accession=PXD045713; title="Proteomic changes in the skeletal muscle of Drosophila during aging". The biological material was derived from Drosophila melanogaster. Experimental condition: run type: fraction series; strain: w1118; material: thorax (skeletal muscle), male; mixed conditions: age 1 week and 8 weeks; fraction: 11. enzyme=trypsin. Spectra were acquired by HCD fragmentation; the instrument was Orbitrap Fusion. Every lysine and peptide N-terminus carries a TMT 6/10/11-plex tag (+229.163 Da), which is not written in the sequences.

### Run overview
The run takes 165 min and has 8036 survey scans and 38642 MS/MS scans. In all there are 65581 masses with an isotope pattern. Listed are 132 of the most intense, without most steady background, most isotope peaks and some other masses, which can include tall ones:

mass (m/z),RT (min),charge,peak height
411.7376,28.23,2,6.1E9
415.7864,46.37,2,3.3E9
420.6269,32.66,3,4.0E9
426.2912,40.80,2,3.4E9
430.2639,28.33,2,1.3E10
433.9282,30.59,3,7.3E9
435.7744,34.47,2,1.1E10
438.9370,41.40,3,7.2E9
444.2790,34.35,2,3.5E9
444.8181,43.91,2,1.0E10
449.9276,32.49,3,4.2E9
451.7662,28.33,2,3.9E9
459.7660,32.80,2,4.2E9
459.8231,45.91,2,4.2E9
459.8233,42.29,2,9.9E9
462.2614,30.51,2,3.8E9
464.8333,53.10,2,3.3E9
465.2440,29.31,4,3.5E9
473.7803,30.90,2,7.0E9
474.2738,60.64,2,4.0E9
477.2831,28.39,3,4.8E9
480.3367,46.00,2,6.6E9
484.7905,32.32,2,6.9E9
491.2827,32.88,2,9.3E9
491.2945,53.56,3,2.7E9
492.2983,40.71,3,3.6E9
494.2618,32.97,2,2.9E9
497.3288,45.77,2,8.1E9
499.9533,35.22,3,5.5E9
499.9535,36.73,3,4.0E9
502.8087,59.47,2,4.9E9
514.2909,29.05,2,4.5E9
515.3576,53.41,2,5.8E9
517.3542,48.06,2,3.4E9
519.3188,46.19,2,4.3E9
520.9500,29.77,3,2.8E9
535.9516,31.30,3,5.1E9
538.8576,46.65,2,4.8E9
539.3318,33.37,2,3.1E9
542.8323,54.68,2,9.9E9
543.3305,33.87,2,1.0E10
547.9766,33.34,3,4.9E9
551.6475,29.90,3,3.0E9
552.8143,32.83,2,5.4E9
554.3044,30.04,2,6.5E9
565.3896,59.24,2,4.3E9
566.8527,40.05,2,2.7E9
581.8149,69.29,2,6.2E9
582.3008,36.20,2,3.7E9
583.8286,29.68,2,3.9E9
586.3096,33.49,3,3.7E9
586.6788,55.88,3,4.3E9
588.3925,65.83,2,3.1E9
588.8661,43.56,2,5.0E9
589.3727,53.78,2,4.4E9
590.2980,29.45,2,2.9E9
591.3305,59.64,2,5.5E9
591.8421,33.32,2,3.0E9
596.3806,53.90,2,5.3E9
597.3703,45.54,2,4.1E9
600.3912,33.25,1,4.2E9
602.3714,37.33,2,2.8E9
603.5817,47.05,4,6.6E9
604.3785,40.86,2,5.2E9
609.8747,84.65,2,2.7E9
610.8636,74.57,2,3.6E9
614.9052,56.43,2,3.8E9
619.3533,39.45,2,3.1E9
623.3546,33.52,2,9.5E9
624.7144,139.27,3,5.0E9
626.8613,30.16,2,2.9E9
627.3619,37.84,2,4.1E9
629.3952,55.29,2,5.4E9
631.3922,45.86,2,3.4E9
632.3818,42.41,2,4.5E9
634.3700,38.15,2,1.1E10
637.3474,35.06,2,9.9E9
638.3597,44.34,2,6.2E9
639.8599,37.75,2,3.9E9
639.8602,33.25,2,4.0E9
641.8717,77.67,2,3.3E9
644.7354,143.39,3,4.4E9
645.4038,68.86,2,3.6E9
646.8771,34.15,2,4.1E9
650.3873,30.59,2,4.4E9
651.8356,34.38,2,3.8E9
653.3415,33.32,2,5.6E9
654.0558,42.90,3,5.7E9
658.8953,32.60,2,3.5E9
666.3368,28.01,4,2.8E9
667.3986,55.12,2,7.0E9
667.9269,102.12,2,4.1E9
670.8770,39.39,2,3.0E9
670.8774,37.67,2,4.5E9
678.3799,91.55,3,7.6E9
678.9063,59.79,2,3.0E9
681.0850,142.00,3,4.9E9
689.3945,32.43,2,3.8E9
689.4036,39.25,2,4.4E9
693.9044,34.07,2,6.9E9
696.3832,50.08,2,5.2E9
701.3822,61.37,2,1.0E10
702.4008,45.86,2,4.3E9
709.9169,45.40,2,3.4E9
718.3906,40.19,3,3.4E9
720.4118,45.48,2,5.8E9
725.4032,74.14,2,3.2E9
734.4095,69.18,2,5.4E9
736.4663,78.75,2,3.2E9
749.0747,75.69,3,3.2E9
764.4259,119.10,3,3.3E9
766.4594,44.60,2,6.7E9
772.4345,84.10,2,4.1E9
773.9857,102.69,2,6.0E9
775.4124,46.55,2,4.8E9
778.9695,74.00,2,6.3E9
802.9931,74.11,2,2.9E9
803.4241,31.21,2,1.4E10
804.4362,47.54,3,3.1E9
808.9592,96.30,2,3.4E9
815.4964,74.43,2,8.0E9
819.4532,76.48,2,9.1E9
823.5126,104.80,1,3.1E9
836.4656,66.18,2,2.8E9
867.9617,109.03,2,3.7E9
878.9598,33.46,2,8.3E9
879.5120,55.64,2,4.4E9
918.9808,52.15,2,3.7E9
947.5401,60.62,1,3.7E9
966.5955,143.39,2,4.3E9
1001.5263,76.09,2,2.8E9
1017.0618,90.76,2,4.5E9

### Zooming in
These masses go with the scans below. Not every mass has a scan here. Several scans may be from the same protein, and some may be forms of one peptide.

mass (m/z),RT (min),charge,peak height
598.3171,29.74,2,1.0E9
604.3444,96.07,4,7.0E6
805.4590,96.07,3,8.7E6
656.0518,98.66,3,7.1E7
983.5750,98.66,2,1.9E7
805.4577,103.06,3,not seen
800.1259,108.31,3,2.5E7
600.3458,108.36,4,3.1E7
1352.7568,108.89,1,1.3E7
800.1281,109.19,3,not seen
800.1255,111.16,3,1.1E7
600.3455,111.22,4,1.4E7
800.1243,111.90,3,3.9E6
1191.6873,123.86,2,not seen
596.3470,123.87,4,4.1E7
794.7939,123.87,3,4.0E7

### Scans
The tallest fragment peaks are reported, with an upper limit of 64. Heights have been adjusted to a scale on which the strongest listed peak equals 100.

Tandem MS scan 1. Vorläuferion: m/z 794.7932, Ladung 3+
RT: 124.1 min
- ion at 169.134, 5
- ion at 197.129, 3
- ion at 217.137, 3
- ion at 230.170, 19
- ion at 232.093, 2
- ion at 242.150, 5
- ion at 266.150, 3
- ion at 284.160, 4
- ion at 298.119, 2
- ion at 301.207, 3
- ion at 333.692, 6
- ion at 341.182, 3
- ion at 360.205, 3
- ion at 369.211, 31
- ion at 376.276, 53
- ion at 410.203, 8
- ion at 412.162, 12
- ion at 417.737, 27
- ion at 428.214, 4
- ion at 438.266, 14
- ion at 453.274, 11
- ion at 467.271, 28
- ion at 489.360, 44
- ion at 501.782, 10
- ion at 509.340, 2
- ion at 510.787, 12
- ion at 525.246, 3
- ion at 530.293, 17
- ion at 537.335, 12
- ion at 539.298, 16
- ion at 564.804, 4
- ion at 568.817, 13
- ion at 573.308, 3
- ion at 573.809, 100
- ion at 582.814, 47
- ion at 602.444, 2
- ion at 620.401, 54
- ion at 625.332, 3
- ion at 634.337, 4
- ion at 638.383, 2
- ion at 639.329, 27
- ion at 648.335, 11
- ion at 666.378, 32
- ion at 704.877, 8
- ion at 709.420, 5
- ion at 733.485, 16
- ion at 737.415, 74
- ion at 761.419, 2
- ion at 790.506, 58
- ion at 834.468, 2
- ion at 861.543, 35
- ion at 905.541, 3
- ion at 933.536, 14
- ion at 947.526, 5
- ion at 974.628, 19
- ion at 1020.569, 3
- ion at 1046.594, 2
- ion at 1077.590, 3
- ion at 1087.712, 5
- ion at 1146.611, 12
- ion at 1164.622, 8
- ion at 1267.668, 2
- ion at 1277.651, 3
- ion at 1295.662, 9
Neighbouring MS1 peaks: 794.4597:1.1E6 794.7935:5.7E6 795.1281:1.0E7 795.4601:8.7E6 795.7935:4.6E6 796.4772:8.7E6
Peptide: AHVEAPVSGSMILAGIMLK - very high, 99%
From: NADH-ubiquinone oxidoreductase chain 4 (mt:ND4, P18931)
Ion assignments: internal-PV-CO = 169.134; internal-PV = 197.129; cleaved tag = 230.170; internal-SGS = 232.093; internal-LAG = 242.150; internal-PVS-H2O = 266.150; internal-PVS = 284.160; b1 = 301.207; b4++ = 333.692; internal-PVSG = 341.182; b5-H2O++ = 360.205; b5++ = 369.211; y1 = 376.276; b6++ = 417.737; internal-PVSGS = 428.214; b2 = 438.266; b7++ = 467.271; y2 = 489.360; b8-H2O++ = 501.782; a3 = 509.340; b8++ = 510.787; b9-H2O++ = 530.293; b3 = 537.335; b9++ = 539.298; b10-H2O++ = 573.809; b10++ = 582.814; y3 = 620.401; a4 = 638.383; b11-H2O++ = 639.329; b11++ = 648.335; b4 = 666.378; b12++ = 704.877; a5 = 709.420; y4 = 733.485; b5 = 737.415; b13++ = 761.419; y5 = 790.506; b6 = 834.468; y6 = 861.543; a7 = 905.541; b7 = 933.536; y7 = 974.628; b8 = 1020.569; b9 = 1077.590; y8 = 1087.712; b10-H2O = 1146.611; b10 = 1164.622; a11 = 1267.668; b11-H2O = 1277.651; b11 = 1295.662

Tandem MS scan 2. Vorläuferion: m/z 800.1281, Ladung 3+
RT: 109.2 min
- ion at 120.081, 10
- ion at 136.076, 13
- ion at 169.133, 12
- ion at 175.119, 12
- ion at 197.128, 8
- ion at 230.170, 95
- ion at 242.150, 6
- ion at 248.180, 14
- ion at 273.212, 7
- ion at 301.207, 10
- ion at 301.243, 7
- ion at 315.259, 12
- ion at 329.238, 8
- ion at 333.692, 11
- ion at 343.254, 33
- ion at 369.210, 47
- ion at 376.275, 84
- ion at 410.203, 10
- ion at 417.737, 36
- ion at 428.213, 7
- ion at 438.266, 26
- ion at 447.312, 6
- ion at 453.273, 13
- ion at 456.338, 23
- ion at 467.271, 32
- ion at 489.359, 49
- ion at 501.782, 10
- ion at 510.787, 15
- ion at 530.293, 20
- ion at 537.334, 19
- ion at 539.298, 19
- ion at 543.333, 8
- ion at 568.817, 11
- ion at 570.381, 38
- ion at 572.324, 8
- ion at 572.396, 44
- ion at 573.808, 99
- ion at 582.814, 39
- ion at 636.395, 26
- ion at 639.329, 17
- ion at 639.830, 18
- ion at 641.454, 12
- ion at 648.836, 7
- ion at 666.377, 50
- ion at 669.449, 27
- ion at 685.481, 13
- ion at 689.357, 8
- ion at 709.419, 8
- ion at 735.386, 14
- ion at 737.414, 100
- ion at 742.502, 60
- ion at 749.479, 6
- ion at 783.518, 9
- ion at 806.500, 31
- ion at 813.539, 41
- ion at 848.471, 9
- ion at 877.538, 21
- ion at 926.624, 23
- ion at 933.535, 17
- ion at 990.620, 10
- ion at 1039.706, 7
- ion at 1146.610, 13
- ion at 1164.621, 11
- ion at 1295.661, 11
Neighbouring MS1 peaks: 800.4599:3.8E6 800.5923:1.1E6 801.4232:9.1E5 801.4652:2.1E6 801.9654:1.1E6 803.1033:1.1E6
Against scan 1, this peptide measures about 16.00 Da heavier. The peaks in common include scan 1's b7++, b8++, b9++, b10, b10++, b11, y1 and y2. Moved by the same mass: that scan's y3 to 636.395, y4 to 749.479, y5 to 806.500, y6 to 877.538, y7 to 990.620.
Peptide: AHVEAPVSGSMILAGIM[+15.9949]LK - very high, 99%
From: NADH-ubiquinone oxidoreductase chain 4 (mt:ND4, P18931)
Ion assignments: internal-PV-CO = 169.133; internal-PV = 197.128; cleaved tag = 230.170; internal-LAG = 242.150; a1 = 273.212; b1 = 301.207; b4++ = 333.692; b5++ = 369.210; y1 = 376.275; b6++ = 417.737; internal-PVSGS = 428.213; b2 = 438.266; b7++ = 467.271; y2 = 489.359; b8-H2O++ = 501.782; b8++ = 510.787; b9-H2O++ = 530.293; b3 = 537.334; b9++ = 539.298; y3-CH4SO = 572.396; b10-H2O++ = 573.808; b10++ = 582.814; y3 = 636.395; b11-H2O++ = 639.329; b11-H2O++ isotope = 639.830; b4 = 666.377; y4-CH4SO = 685.481; a5 = 709.419; b5 = 737.414; y5-CH4SO = 742.502; y4 = 749.479; y5 = 806.500; y6-CH4SO = 813.539; y6 = 877.538; y7-CH4SO = 926.624; b7 = 933.535; y7 = 990.620; y8-CH4SO = 1039.706; b10-H2O = 1146.610; b10 = 1164.621; b11 = 1295.661

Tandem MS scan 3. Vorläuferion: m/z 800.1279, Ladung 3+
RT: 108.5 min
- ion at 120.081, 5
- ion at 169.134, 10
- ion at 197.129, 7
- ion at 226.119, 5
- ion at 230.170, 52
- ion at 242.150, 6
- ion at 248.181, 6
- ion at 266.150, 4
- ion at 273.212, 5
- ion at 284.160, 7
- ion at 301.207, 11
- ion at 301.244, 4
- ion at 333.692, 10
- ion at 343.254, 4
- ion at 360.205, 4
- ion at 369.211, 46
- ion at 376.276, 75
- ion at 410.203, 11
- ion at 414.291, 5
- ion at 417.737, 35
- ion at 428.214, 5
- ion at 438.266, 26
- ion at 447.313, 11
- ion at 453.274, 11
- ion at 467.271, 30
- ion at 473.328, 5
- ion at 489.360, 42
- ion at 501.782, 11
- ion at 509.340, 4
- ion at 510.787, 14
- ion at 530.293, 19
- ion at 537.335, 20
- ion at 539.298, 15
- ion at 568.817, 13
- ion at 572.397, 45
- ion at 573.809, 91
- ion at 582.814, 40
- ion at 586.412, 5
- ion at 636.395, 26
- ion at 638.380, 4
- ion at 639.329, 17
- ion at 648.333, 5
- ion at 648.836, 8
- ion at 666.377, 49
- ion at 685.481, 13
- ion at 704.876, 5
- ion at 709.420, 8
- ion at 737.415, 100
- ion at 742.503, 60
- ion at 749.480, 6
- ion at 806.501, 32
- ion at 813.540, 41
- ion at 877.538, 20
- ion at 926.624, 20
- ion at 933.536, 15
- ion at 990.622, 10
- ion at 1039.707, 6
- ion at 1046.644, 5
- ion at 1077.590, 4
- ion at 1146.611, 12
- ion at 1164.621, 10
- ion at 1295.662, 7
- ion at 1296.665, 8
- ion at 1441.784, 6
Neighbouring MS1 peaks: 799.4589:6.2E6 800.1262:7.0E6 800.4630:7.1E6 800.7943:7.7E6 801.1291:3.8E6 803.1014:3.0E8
Same precursor as scan 2. Shared peaks include that scan's b11, y1, y2, y3, y4, y5, y6 and y7.
Peptide: AHVEAPVSGSMILAGIM[+15.9949]LK - very high, 99%
From: NADH-ubiquinone oxidoreductase chain 4 (mt:ND4, P18931)
Ion assignments: internal-PV-CO = 169.134; internal-PV = 197.129; cleaved tag = 230.170; internal-LAG = 242.150; internal-PVS-H2O = 266.150; a1 = 273.212; internal-PVS = 284.160; b1 = 301.207; b4++ = 333.692; b5-H2O++ = 360.205; b5++ = 369.211; y1 = 376.276; b6++ = 417.737; internal-PVSGS = 428.214; b2 = 438.266; b7++ = 467.271; y2 = 489.360; b8-H2O++ = 501.782; a3 = 509.340; b8++ = 510.787; b9-H2O++ = 530.293; b3 = 537.335; b9++ = 539.298; y3-CH4SO = 572.397; b10-H2O++ = 573.809; b10++ = 582.814; y3 = 636.395; a4 = 638.380; b11-H2O++ = 639.329; b11++ = 648.333; b11++ isotope = 648.836; b4 = 666.377; y4-CH4SO = 685.481; b12++ = 704.876; a5 = 709.420; b5 = 737.415; y5-CH4SO = 742.503; y4 = 749.480; y5 = 806.501; y6-CH4SO = 813.540; y6 = 877.538; y7-CH4SO = 926.624; b7 = 933.536; y7 = 990.622; y8-CH4SO = 1039.707; b9 = 1077.590; b10-H2O = 1146.611; b10 = 1164.621; b11 = 1295.662; b11 isotope = 1296.665

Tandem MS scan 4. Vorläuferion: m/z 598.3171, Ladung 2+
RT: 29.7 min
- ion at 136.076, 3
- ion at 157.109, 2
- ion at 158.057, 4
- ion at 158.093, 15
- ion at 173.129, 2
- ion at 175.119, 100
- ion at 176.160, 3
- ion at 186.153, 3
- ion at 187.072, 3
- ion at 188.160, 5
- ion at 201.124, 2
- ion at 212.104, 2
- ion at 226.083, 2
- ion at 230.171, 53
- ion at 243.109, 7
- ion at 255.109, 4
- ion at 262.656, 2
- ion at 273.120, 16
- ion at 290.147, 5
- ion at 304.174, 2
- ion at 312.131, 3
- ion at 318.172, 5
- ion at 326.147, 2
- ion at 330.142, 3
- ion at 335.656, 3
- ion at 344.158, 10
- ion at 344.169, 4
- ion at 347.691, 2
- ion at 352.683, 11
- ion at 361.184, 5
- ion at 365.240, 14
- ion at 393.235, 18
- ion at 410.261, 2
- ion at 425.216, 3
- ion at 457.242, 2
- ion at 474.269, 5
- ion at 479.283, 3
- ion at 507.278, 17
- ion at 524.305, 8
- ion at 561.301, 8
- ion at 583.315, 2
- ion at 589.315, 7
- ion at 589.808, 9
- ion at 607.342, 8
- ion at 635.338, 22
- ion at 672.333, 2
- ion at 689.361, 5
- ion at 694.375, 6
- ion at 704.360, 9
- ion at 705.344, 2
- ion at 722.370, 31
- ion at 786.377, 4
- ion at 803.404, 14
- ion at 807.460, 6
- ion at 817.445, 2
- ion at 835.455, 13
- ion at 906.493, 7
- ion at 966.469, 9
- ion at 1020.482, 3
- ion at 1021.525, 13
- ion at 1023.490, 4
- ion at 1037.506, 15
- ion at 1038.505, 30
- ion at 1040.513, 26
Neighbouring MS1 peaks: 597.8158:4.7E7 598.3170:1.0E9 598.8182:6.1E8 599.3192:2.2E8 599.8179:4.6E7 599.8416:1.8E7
Peptide: YNQSLADR - very high, 99%
From: Lamin-C (LamC, Q03427)
Ion assignments: imm. Y = 136.076; y1-H2O = 157.109; y1-NH3 = 158.093; internal-SL-CO = 173.129; y1 = 175.119; internal-AD = 187.072; internal-SL = 201.124; cleaved tag = 230.171; internal-NQ = 243.109; y2-NH3 = 273.120; y2 = 290.147; internal-NQS-H2O = 312.131; internal-NQS = 330.142; y3-NH3 = 344.158; y3 = 361.184; a1 = 365.240; b1 = 393.235; y4-NH3 = 457.242; y4 = 474.269; a2 = 479.283; b2 = 507.278; y5 = 561.301; prec-H2O++ = 589.315; prec-NH3++ = 589.808; a3 = 607.342; b3 = 635.338; y6-NH3 = 672.333; y6 = 689.361; a4 = 694.375; b4-H2O = 704.360; b4-NH3 = 705.344; b4 = 722.370; y7-NH3 = 786.377; y7 = 803.404; a5 = 807.460; b5-H2O = 817.445; b5 = 835.455; b6 = 906.493; b7 = 1021.525

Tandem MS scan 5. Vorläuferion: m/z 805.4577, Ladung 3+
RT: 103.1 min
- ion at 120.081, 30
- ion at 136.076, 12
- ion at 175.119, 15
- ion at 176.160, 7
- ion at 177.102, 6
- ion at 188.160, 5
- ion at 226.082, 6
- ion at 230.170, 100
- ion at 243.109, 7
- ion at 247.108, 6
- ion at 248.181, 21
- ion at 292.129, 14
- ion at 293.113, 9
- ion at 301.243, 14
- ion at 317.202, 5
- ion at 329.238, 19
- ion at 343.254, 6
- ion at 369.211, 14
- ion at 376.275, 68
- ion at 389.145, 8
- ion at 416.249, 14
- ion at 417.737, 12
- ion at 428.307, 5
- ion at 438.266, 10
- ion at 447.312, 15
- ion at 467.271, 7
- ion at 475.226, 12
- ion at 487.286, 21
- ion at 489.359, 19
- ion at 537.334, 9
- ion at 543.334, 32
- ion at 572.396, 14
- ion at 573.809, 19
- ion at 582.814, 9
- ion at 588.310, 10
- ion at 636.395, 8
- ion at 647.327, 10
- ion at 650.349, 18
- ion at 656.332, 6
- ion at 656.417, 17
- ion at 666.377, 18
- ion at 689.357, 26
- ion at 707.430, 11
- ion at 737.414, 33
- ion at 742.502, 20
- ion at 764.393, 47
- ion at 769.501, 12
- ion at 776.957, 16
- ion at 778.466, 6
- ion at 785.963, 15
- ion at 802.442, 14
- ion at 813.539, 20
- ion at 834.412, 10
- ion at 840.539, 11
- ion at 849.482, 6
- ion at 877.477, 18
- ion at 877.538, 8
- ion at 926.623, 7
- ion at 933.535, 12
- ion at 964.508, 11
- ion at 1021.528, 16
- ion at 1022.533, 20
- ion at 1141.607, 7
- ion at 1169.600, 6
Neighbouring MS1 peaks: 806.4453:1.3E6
Compared with scan 2, this peptide measures about 15.99 Da heavier. Shared peaks include scan 2's b6++, b7, b7++, b10++, y1, y2, y3 and y6.
Peptide: AHVEAPVSGSM[+15.9949]ILAGIM[+15.9949]LK - very high, 99%
From: NADH-ubiquinone oxidoreductase chain 4 (mt:ND4, P18931)
Ion assignments: cleaved tag = 230.170; b5++ = 369.211; y1 = 376.275; b6++ = 417.737; b2 = 438.266; b7++ = 467.271; y2 = 489.359; b3 = 537.334; y3-CH4SO = 572.396; b10-H2O++ = 573.809; b10++ = 582.814; y3 = 636.395; b11-H2O++ = 647.327; b11++ = 656.332; b4 = 666.377; b5 = 737.414; y5-CH4SO = 742.502; y6-CH4SO = 813.539; y6 = 877.538; y7-CH4SO = 926.623; b7 = 933.535

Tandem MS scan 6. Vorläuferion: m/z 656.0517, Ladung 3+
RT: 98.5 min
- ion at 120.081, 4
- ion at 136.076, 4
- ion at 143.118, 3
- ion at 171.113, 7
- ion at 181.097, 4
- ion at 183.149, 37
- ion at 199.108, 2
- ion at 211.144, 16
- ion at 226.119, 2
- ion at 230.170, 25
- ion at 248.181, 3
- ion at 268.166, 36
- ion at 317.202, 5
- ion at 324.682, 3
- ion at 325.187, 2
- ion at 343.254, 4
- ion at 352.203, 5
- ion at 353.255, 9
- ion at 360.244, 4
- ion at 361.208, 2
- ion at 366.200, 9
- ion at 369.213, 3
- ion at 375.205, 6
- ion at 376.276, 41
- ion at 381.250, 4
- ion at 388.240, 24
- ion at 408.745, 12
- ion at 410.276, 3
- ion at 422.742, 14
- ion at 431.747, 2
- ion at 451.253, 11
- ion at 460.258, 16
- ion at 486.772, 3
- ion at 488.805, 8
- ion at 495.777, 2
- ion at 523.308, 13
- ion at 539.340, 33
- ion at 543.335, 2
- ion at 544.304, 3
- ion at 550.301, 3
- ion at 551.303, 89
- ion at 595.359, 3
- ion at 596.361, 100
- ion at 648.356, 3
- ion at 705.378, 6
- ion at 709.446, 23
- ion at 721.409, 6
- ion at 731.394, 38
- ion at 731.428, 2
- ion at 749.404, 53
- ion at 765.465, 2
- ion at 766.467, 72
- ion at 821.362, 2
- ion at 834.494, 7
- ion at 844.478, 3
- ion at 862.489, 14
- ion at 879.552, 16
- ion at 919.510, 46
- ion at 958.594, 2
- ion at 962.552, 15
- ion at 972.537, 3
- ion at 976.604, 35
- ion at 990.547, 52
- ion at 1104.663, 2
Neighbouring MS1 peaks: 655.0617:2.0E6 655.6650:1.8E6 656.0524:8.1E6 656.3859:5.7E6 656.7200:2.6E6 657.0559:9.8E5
Peptide: SAYPTLGAPLGLGYK - very high, 99%
From: GEO08383p1 (Dmel\CG13065, Q9VV13)
Ion assignments: imm. Y = 136.076; internal-LG-CO = 143.118; internal-LG = 171.113; internal-PT-H2O = 181.097; internal-PL-CO = 183.149; internal-PT = 199.108; internal-PL = 211.144; internal-GAP = 226.119; cleaved tag = 230.170; internal-PLG = 268.166; b1 = 317.202; a2 = 360.244; internal-PTLG = 369.213; y1 = 376.276; internal-PLGL = 381.250; b2 = 388.240; y7++ = 488.805; a3 = 523.308; y2 = 539.340; b3 = 551.303; y3 = 596.361; b4 = 648.356; y4 = 709.446; a5 = 721.409; b5-H2O = 731.394; b5 = 749.404; y5 = 766.467; a6 = 834.494; b6-H2O = 844.478; b6 = 862.489; y6 = 879.552; b7 = 919.510; a8 = 962.552; b8-H2O = 972.537; y7 = 976.604; b8 = 990.547; y9 = 1104.663

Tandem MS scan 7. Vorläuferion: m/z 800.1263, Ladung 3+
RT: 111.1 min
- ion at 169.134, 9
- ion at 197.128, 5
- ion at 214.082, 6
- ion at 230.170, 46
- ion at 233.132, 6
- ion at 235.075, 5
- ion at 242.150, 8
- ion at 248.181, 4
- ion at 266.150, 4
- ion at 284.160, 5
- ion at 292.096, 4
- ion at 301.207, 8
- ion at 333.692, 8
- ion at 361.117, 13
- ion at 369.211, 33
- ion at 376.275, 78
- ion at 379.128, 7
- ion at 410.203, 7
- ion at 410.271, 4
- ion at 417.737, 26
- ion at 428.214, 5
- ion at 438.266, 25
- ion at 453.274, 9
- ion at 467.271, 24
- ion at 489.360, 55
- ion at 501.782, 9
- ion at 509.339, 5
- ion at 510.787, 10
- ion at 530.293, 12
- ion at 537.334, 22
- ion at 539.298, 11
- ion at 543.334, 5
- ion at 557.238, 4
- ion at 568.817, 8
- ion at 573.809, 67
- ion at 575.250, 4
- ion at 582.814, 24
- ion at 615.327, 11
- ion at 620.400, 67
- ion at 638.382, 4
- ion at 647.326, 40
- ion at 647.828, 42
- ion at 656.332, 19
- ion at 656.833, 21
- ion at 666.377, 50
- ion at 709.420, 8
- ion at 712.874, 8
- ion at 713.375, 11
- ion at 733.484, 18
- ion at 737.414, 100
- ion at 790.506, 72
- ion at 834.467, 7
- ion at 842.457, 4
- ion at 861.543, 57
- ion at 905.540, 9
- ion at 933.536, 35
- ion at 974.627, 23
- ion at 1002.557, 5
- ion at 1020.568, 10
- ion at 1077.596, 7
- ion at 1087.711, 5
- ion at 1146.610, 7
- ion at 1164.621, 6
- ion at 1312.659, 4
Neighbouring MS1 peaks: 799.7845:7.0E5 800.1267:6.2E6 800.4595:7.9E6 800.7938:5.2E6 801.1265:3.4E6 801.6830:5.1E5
The same precursor as scan 3, but 3 min later. A modification may sit on another residue here, which would move the fragments between the two sites. Shared peaks include that scan's b7++, b8++, b9, b9++, b10, b10++, y1 and y2.
Peptide: AHVEAPVSGSM[+15.9949]ILAGIMLK - very high, 99%
From: NADH-ubiquinone oxidoreductase chain 4 (mt:ND4, P18931)
Ion assignments: internal-PV-CO = 169.134; internal-PV = 197.128; cleaved tag = 230.170; internal-SM[+15.9949] = 235.075; internal-LAG = 242.150; internal-PVS-H2O = 266.150; internal-PVS = 284.160; internal-GSM[+15.9949] = 292.096; b1 = 301.207; b4++ = 333.692; b5++ = 369.211; y1 = 376.275; internal-SGSM[+15.9949] = 379.128; a2 = 410.271; b6++ = 417.737; internal-PVSGS = 428.214; b2 = 438.266; b7++ = 467.271; y2 = 489.360; b8-H2O++ = 501.782; a3 = 509.339; b8++ = 510.787; b9-H2O++ = 530.293; b3 = 537.334; b9++ = 539.298; b10-H2O++ = 573.809; internal-PVSGSM[+15.9949] = 575.250; b10++ = 582.814; y3 = 620.400; a4 = 638.382; b11-H2O++ = 647.326; b11-H2O++ isotope = 647.828; b11++ = 656.332; b11++ isotope = 656.833; b4 = 666.377; a5 = 709.420; b12++ = 712.874; b12++ isotope = 713.375; y4 = 733.484; b5 = 737.414; y5 = 790.506; b6 = 834.467; y6 = 861.543; a7 = 905.540; b7 = 933.536; y7 = 974.627; b8-H2O = 1002.557; b8 = 1020.568; b9 = 1077.596; y8 = 1087.711; b10-H2O = 1146.610; b10 = 1164.621

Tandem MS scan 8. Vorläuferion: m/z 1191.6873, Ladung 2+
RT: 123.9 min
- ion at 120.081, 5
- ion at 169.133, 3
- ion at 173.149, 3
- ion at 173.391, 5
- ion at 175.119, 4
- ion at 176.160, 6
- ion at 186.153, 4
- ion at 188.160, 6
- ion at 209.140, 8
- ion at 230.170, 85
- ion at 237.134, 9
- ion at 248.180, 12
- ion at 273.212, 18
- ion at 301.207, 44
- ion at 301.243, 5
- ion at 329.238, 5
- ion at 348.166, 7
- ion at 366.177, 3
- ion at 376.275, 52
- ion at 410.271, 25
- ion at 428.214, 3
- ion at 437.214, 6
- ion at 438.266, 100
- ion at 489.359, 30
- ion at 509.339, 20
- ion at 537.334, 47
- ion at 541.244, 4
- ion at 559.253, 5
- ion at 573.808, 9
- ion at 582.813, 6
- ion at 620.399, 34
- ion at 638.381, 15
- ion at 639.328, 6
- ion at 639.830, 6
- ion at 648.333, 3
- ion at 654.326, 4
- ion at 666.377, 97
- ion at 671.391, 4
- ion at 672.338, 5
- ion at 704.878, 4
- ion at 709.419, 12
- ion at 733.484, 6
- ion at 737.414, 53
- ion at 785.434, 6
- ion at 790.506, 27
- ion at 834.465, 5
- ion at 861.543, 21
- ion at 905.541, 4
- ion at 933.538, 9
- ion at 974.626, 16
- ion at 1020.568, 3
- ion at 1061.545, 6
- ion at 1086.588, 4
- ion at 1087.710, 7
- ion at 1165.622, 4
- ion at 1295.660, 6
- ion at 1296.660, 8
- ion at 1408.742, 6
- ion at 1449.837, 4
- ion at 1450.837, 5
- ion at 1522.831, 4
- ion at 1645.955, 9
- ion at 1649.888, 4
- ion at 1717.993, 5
Same neutral mass as scan 1, at another charge and at about the same time. Recurring here: scan 1's y1, y2, y3, y4, y5, y6, y7 and y8.
Peptide: AHVEAPVSGSMILAGIMLK - very high, 99%
From: NADH-ubiquinone oxidoreductase chain 4 (mt:ND4, P18931)
Ion assignments: internal-HV-CO = 209.140; cleaved tag = 230.170; internal-HV = 237.134; a1 = 273.212; b1 = 301.207; internal-HVE-H2O = 348.166; internal-HVE = 366.177; y1 = 376.275; a2 = 410.271; internal-PVSGS = 428.214; internal-HVEA = 437.214; b2 = 438.266; y2 = 489.359; a3 = 509.339; b3 = 537.334; internal-PVSGSM = 559.253; b10-H2O++ = 573.808; b10++ = 582.813; y3 = 620.399; a4 = 638.381; b11-H2O++ = 639.328; b11-H2O++ isotope = 639.830; b11++ = 648.333; b4 = 666.377; b12++ = 704.878; a5 = 709.419; y4 = 733.484; b5 = 737.414; y5 = 790.506; b6 = 834.465; y6 = 861.543; a7 = 905.541; b7 = 933.538; y7 = 974.626; b8 = 1020.568; y8 = 1087.710; b11 = 1295.660; b11 isotope = 1296.660; b12 = 1408.742; y12 = 1449.837; y12 isotope = 1450.837; y14 = 1645.955; b15 = 1649.888

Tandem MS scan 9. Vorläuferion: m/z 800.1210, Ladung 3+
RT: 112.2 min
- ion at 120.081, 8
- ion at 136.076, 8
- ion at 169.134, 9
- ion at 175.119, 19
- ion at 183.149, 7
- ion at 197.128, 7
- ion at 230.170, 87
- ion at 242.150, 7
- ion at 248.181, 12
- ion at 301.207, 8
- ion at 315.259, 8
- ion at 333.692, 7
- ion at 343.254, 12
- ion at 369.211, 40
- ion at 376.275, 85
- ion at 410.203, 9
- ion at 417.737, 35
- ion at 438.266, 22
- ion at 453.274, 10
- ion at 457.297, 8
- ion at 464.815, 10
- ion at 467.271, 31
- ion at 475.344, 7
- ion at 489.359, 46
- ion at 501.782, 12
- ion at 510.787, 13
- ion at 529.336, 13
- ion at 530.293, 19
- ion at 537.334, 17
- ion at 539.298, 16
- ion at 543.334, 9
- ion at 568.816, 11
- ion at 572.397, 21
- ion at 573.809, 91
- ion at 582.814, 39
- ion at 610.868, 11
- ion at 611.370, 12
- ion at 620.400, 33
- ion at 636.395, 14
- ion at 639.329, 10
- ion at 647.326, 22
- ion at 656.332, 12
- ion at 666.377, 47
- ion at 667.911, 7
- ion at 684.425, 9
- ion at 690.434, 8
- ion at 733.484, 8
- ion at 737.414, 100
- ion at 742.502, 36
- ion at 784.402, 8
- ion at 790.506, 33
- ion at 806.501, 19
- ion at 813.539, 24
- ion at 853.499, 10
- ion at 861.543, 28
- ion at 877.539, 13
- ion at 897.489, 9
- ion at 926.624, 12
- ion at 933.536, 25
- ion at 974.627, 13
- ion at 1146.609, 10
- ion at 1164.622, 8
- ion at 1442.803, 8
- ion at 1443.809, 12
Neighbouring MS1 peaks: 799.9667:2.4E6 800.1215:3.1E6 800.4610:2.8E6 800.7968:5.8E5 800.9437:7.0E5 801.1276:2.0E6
The same precursor as scan 7. Recurring here: that scan's b11++, y1, y2, y3, y4, y5, y6 and y7.
Peptide: AHVEAPVSGSM[+15.9949]ILAGIMLK - high, 90%
From: NADH-ubiquinone oxidoreductase chain 4 (mt:ND4, P18931)
Ion assignments: internal-PV-CO = 169.134; internal-PV = 197.128; cleaved tag = 230.170; internal-LAG = 242.150; b1 = 301.207; b4++ = 333.692; b5++ = 369.211; y1 = 376.275; b6++ = 417.737; b2 = 438.266; b7++ = 467.271; y2 = 489.359; b8-H2O++ = 501.782; b8++ = 510.787; b9-H2O++ = 530.293; b3 = 537.334; b9++ = 539.298; b10-H2O++ = 573.809; b10++ = 582.814; y3 = 620.400; b11-H2O++ = 647.326; b11++ = 656.332; b4 = 666.377; y4 = 733.484; b5 = 737.414; y5 = 790.506; y6 = 861.543; b7 = 933.536; y7 = 974.627; b10-H2O = 1146.609; b10 = 1164.622

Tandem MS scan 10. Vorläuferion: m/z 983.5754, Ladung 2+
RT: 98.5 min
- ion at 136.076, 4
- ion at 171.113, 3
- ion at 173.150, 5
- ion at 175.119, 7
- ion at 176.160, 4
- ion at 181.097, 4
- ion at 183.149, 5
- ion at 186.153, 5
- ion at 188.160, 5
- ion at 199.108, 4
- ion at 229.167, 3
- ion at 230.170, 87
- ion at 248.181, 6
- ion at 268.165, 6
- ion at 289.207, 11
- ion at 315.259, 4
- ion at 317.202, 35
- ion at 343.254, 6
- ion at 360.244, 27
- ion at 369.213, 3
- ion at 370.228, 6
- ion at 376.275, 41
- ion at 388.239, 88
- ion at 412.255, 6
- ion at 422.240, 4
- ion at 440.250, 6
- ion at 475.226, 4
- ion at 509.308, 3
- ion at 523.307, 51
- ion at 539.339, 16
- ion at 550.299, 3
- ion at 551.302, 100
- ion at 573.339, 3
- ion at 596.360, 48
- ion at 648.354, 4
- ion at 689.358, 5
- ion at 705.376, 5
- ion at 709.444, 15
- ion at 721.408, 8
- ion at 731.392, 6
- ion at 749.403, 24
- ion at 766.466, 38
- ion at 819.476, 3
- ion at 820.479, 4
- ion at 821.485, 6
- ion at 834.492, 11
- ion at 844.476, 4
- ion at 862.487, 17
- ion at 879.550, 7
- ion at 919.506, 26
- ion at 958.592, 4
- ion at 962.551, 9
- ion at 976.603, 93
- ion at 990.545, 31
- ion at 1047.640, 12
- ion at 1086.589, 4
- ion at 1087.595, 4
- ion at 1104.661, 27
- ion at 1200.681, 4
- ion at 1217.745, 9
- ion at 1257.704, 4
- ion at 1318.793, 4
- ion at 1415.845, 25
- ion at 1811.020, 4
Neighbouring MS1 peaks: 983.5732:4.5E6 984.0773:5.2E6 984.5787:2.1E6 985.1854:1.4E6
Same neutral mass as scan 6, at another charge and at about the same time. Shared peaks include that scan's y1, y2, y3, y4, y5, y6, y7 and y9.
Peptide: SAYPTLGAPLGLGYK - very high, 99%
From: GEO08383p1 (Dmel\CG13065, Q9VV13)
Ion assignments: imm. Y = 136.076; internal-LG = 171.113; internal-PT-H2O = 181.097; internal-PT = 199.108; cleaved tag = 230.170; internal-PLG = 268.165; a1 = 289.207; b1 = 317.202; a2 = 360.244; internal-PTLG = 369.213; b2-H2O = 370.228; y1 = 376.275; b2 = 388.239; internal-PTLGA = 440.250; a3 = 523.307; y2 = 539.339; b3 = 551.302; y3 = 596.360; b4 = 648.354; y4 = 709.444; a5 = 721.408; b5-H2O = 731.392; b5 = 749.403; y5 = 766.466; a6 = 834.492; b6-H2O = 844.476; b6 = 862.487; y6 = 879.550; b7 = 919.506; a8 = 962.551; y7 = 976.603; b8 = 990.545; y8 = 1047.640; b9 = 1087.595; y9 = 1104.661; b10 = 1200.681; y10 = 1217.745; b11 = 1257.704; y11 = 1318.793; y12 = 1415.845

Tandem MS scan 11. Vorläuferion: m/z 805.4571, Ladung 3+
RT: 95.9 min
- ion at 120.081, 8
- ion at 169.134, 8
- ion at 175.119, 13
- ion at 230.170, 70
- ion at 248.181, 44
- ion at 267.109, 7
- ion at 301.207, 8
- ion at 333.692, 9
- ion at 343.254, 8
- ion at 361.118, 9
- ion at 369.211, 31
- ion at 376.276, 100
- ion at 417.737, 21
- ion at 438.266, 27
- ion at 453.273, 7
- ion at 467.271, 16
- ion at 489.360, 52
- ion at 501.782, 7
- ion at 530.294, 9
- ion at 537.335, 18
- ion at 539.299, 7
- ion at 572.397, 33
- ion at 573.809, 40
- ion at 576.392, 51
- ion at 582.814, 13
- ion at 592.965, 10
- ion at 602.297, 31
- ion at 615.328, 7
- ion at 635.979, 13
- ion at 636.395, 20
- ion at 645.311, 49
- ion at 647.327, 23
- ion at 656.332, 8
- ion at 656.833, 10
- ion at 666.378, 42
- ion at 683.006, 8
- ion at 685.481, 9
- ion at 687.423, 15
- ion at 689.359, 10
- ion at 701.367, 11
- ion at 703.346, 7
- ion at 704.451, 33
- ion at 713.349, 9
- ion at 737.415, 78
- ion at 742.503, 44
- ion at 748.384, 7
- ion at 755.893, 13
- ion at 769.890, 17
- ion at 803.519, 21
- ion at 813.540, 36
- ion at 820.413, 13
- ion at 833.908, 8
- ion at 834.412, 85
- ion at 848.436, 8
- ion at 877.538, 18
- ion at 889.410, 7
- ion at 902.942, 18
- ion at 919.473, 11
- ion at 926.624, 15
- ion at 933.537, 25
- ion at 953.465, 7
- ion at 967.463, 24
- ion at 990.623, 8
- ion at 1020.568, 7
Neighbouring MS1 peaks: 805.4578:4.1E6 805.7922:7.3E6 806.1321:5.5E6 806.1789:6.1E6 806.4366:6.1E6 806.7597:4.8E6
The same precursor as scan 5, but 7 min earlier. The peaks in common include scan 5's b7, b7++, b10++, b11++, y1, y2, y3 and y6.
Peptide: AHVEAPVSGSM[+15.9949]ILAGIM[+15.9949]LK - very high, 99%
From: NADH-ubiquinone oxidoreductase chain 4 (mt:ND4, P18931)
Ion assignments: cleaved tag = 230.170; b1 = 301.207; b4++ = 333.692; b5++ = 369.211; y1 = 376.276; b6++ = 417.737; b2 = 438.266; b7++ = 467.271; y2 = 489.360; b8-H2O++ = 501.782; b9-H2O++ = 530.294; b3 = 537.335; b9++ = 539.299; y3-CH4SO = 572.397; b10-H2O++ = 573.809; b10++ = 582.814; y3 = 636.395; b11-H2O++ = 647.327; b11++ = 656.332; b11++ isotope = 656.833; b4 = 666.378; y4-CH4SO = 685.481; b5 = 737.415; y5-CH4SO = 742.503; y6-CH4SO = 813.540; y6 = 877.538; y7-CH4SO = 926.624; b7 = 933.537; y7 = 990.623; b8 = 1020.568

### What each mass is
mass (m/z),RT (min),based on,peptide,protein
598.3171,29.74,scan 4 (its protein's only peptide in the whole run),YNQSLADR,LamC (rests on one peptide)
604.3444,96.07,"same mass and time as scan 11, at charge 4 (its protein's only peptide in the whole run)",AHVEAPVSGSM[+15.9949]ILAGIM[+15.9949]LK,mt:ND4 (rests on one peptide)
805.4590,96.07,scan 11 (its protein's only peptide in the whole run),AHVEAPVSGSM[+15.9949]ILAGIM[+15.9949]LK,mt:ND4 (rests on one peptide)
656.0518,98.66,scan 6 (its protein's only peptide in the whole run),SAYPTLGAPLGLGYK,GEO08383p1 (Q9VV13) (rests on one peptide)
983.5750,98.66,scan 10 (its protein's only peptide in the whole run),SAYPTLGAPLGLGYK,GEO08383p1 (Q9VV13) (rests on one peptide)
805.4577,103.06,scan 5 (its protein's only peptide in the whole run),AHVEAPVSGSM[+15.9949]ILAGIM[+15.9949]LK,mt:ND4 (rests on one peptide)
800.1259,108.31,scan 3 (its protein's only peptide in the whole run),AHVEAPVSGSMILAGIM[+15.9949]LK,mt:ND4 (rests on one peptide)
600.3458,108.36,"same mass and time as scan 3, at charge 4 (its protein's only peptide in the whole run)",AHVEAPVSGSMILAGIM[+15.9949]LK,mt:ND4 (rests on one peptide)
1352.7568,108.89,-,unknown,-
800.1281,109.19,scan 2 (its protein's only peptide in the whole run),AHVEAPVSGSMILAGIM[+15.9949]LK,mt:ND4 (rests on one peptide)
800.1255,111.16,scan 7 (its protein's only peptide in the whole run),AHVEAPVSGSM[+15.9949]ILAGIMLK,mt:ND4 (rests on one peptide)
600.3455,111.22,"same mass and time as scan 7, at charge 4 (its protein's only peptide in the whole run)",AHVEAPVSGSM[+15.9949]ILAGIMLK,mt:ND4 (rests on one peptide)
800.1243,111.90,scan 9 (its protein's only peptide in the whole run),AHVEAPVSGSM[+15.9949]ILAGIMLK,mt:ND4 (rests on one peptide)
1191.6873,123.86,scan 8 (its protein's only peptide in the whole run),AHVEAPVSGSMILAGIMLK,mt:ND4 (rests on one peptide)
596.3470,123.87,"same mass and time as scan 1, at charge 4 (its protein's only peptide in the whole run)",AHVEAPVSGSMILAGIMLK,mt:ND4 (rests on one peptide)
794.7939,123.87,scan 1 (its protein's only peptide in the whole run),AHVEAPVSGSMILAGIMLK,mt:ND4 (rests on one peptide)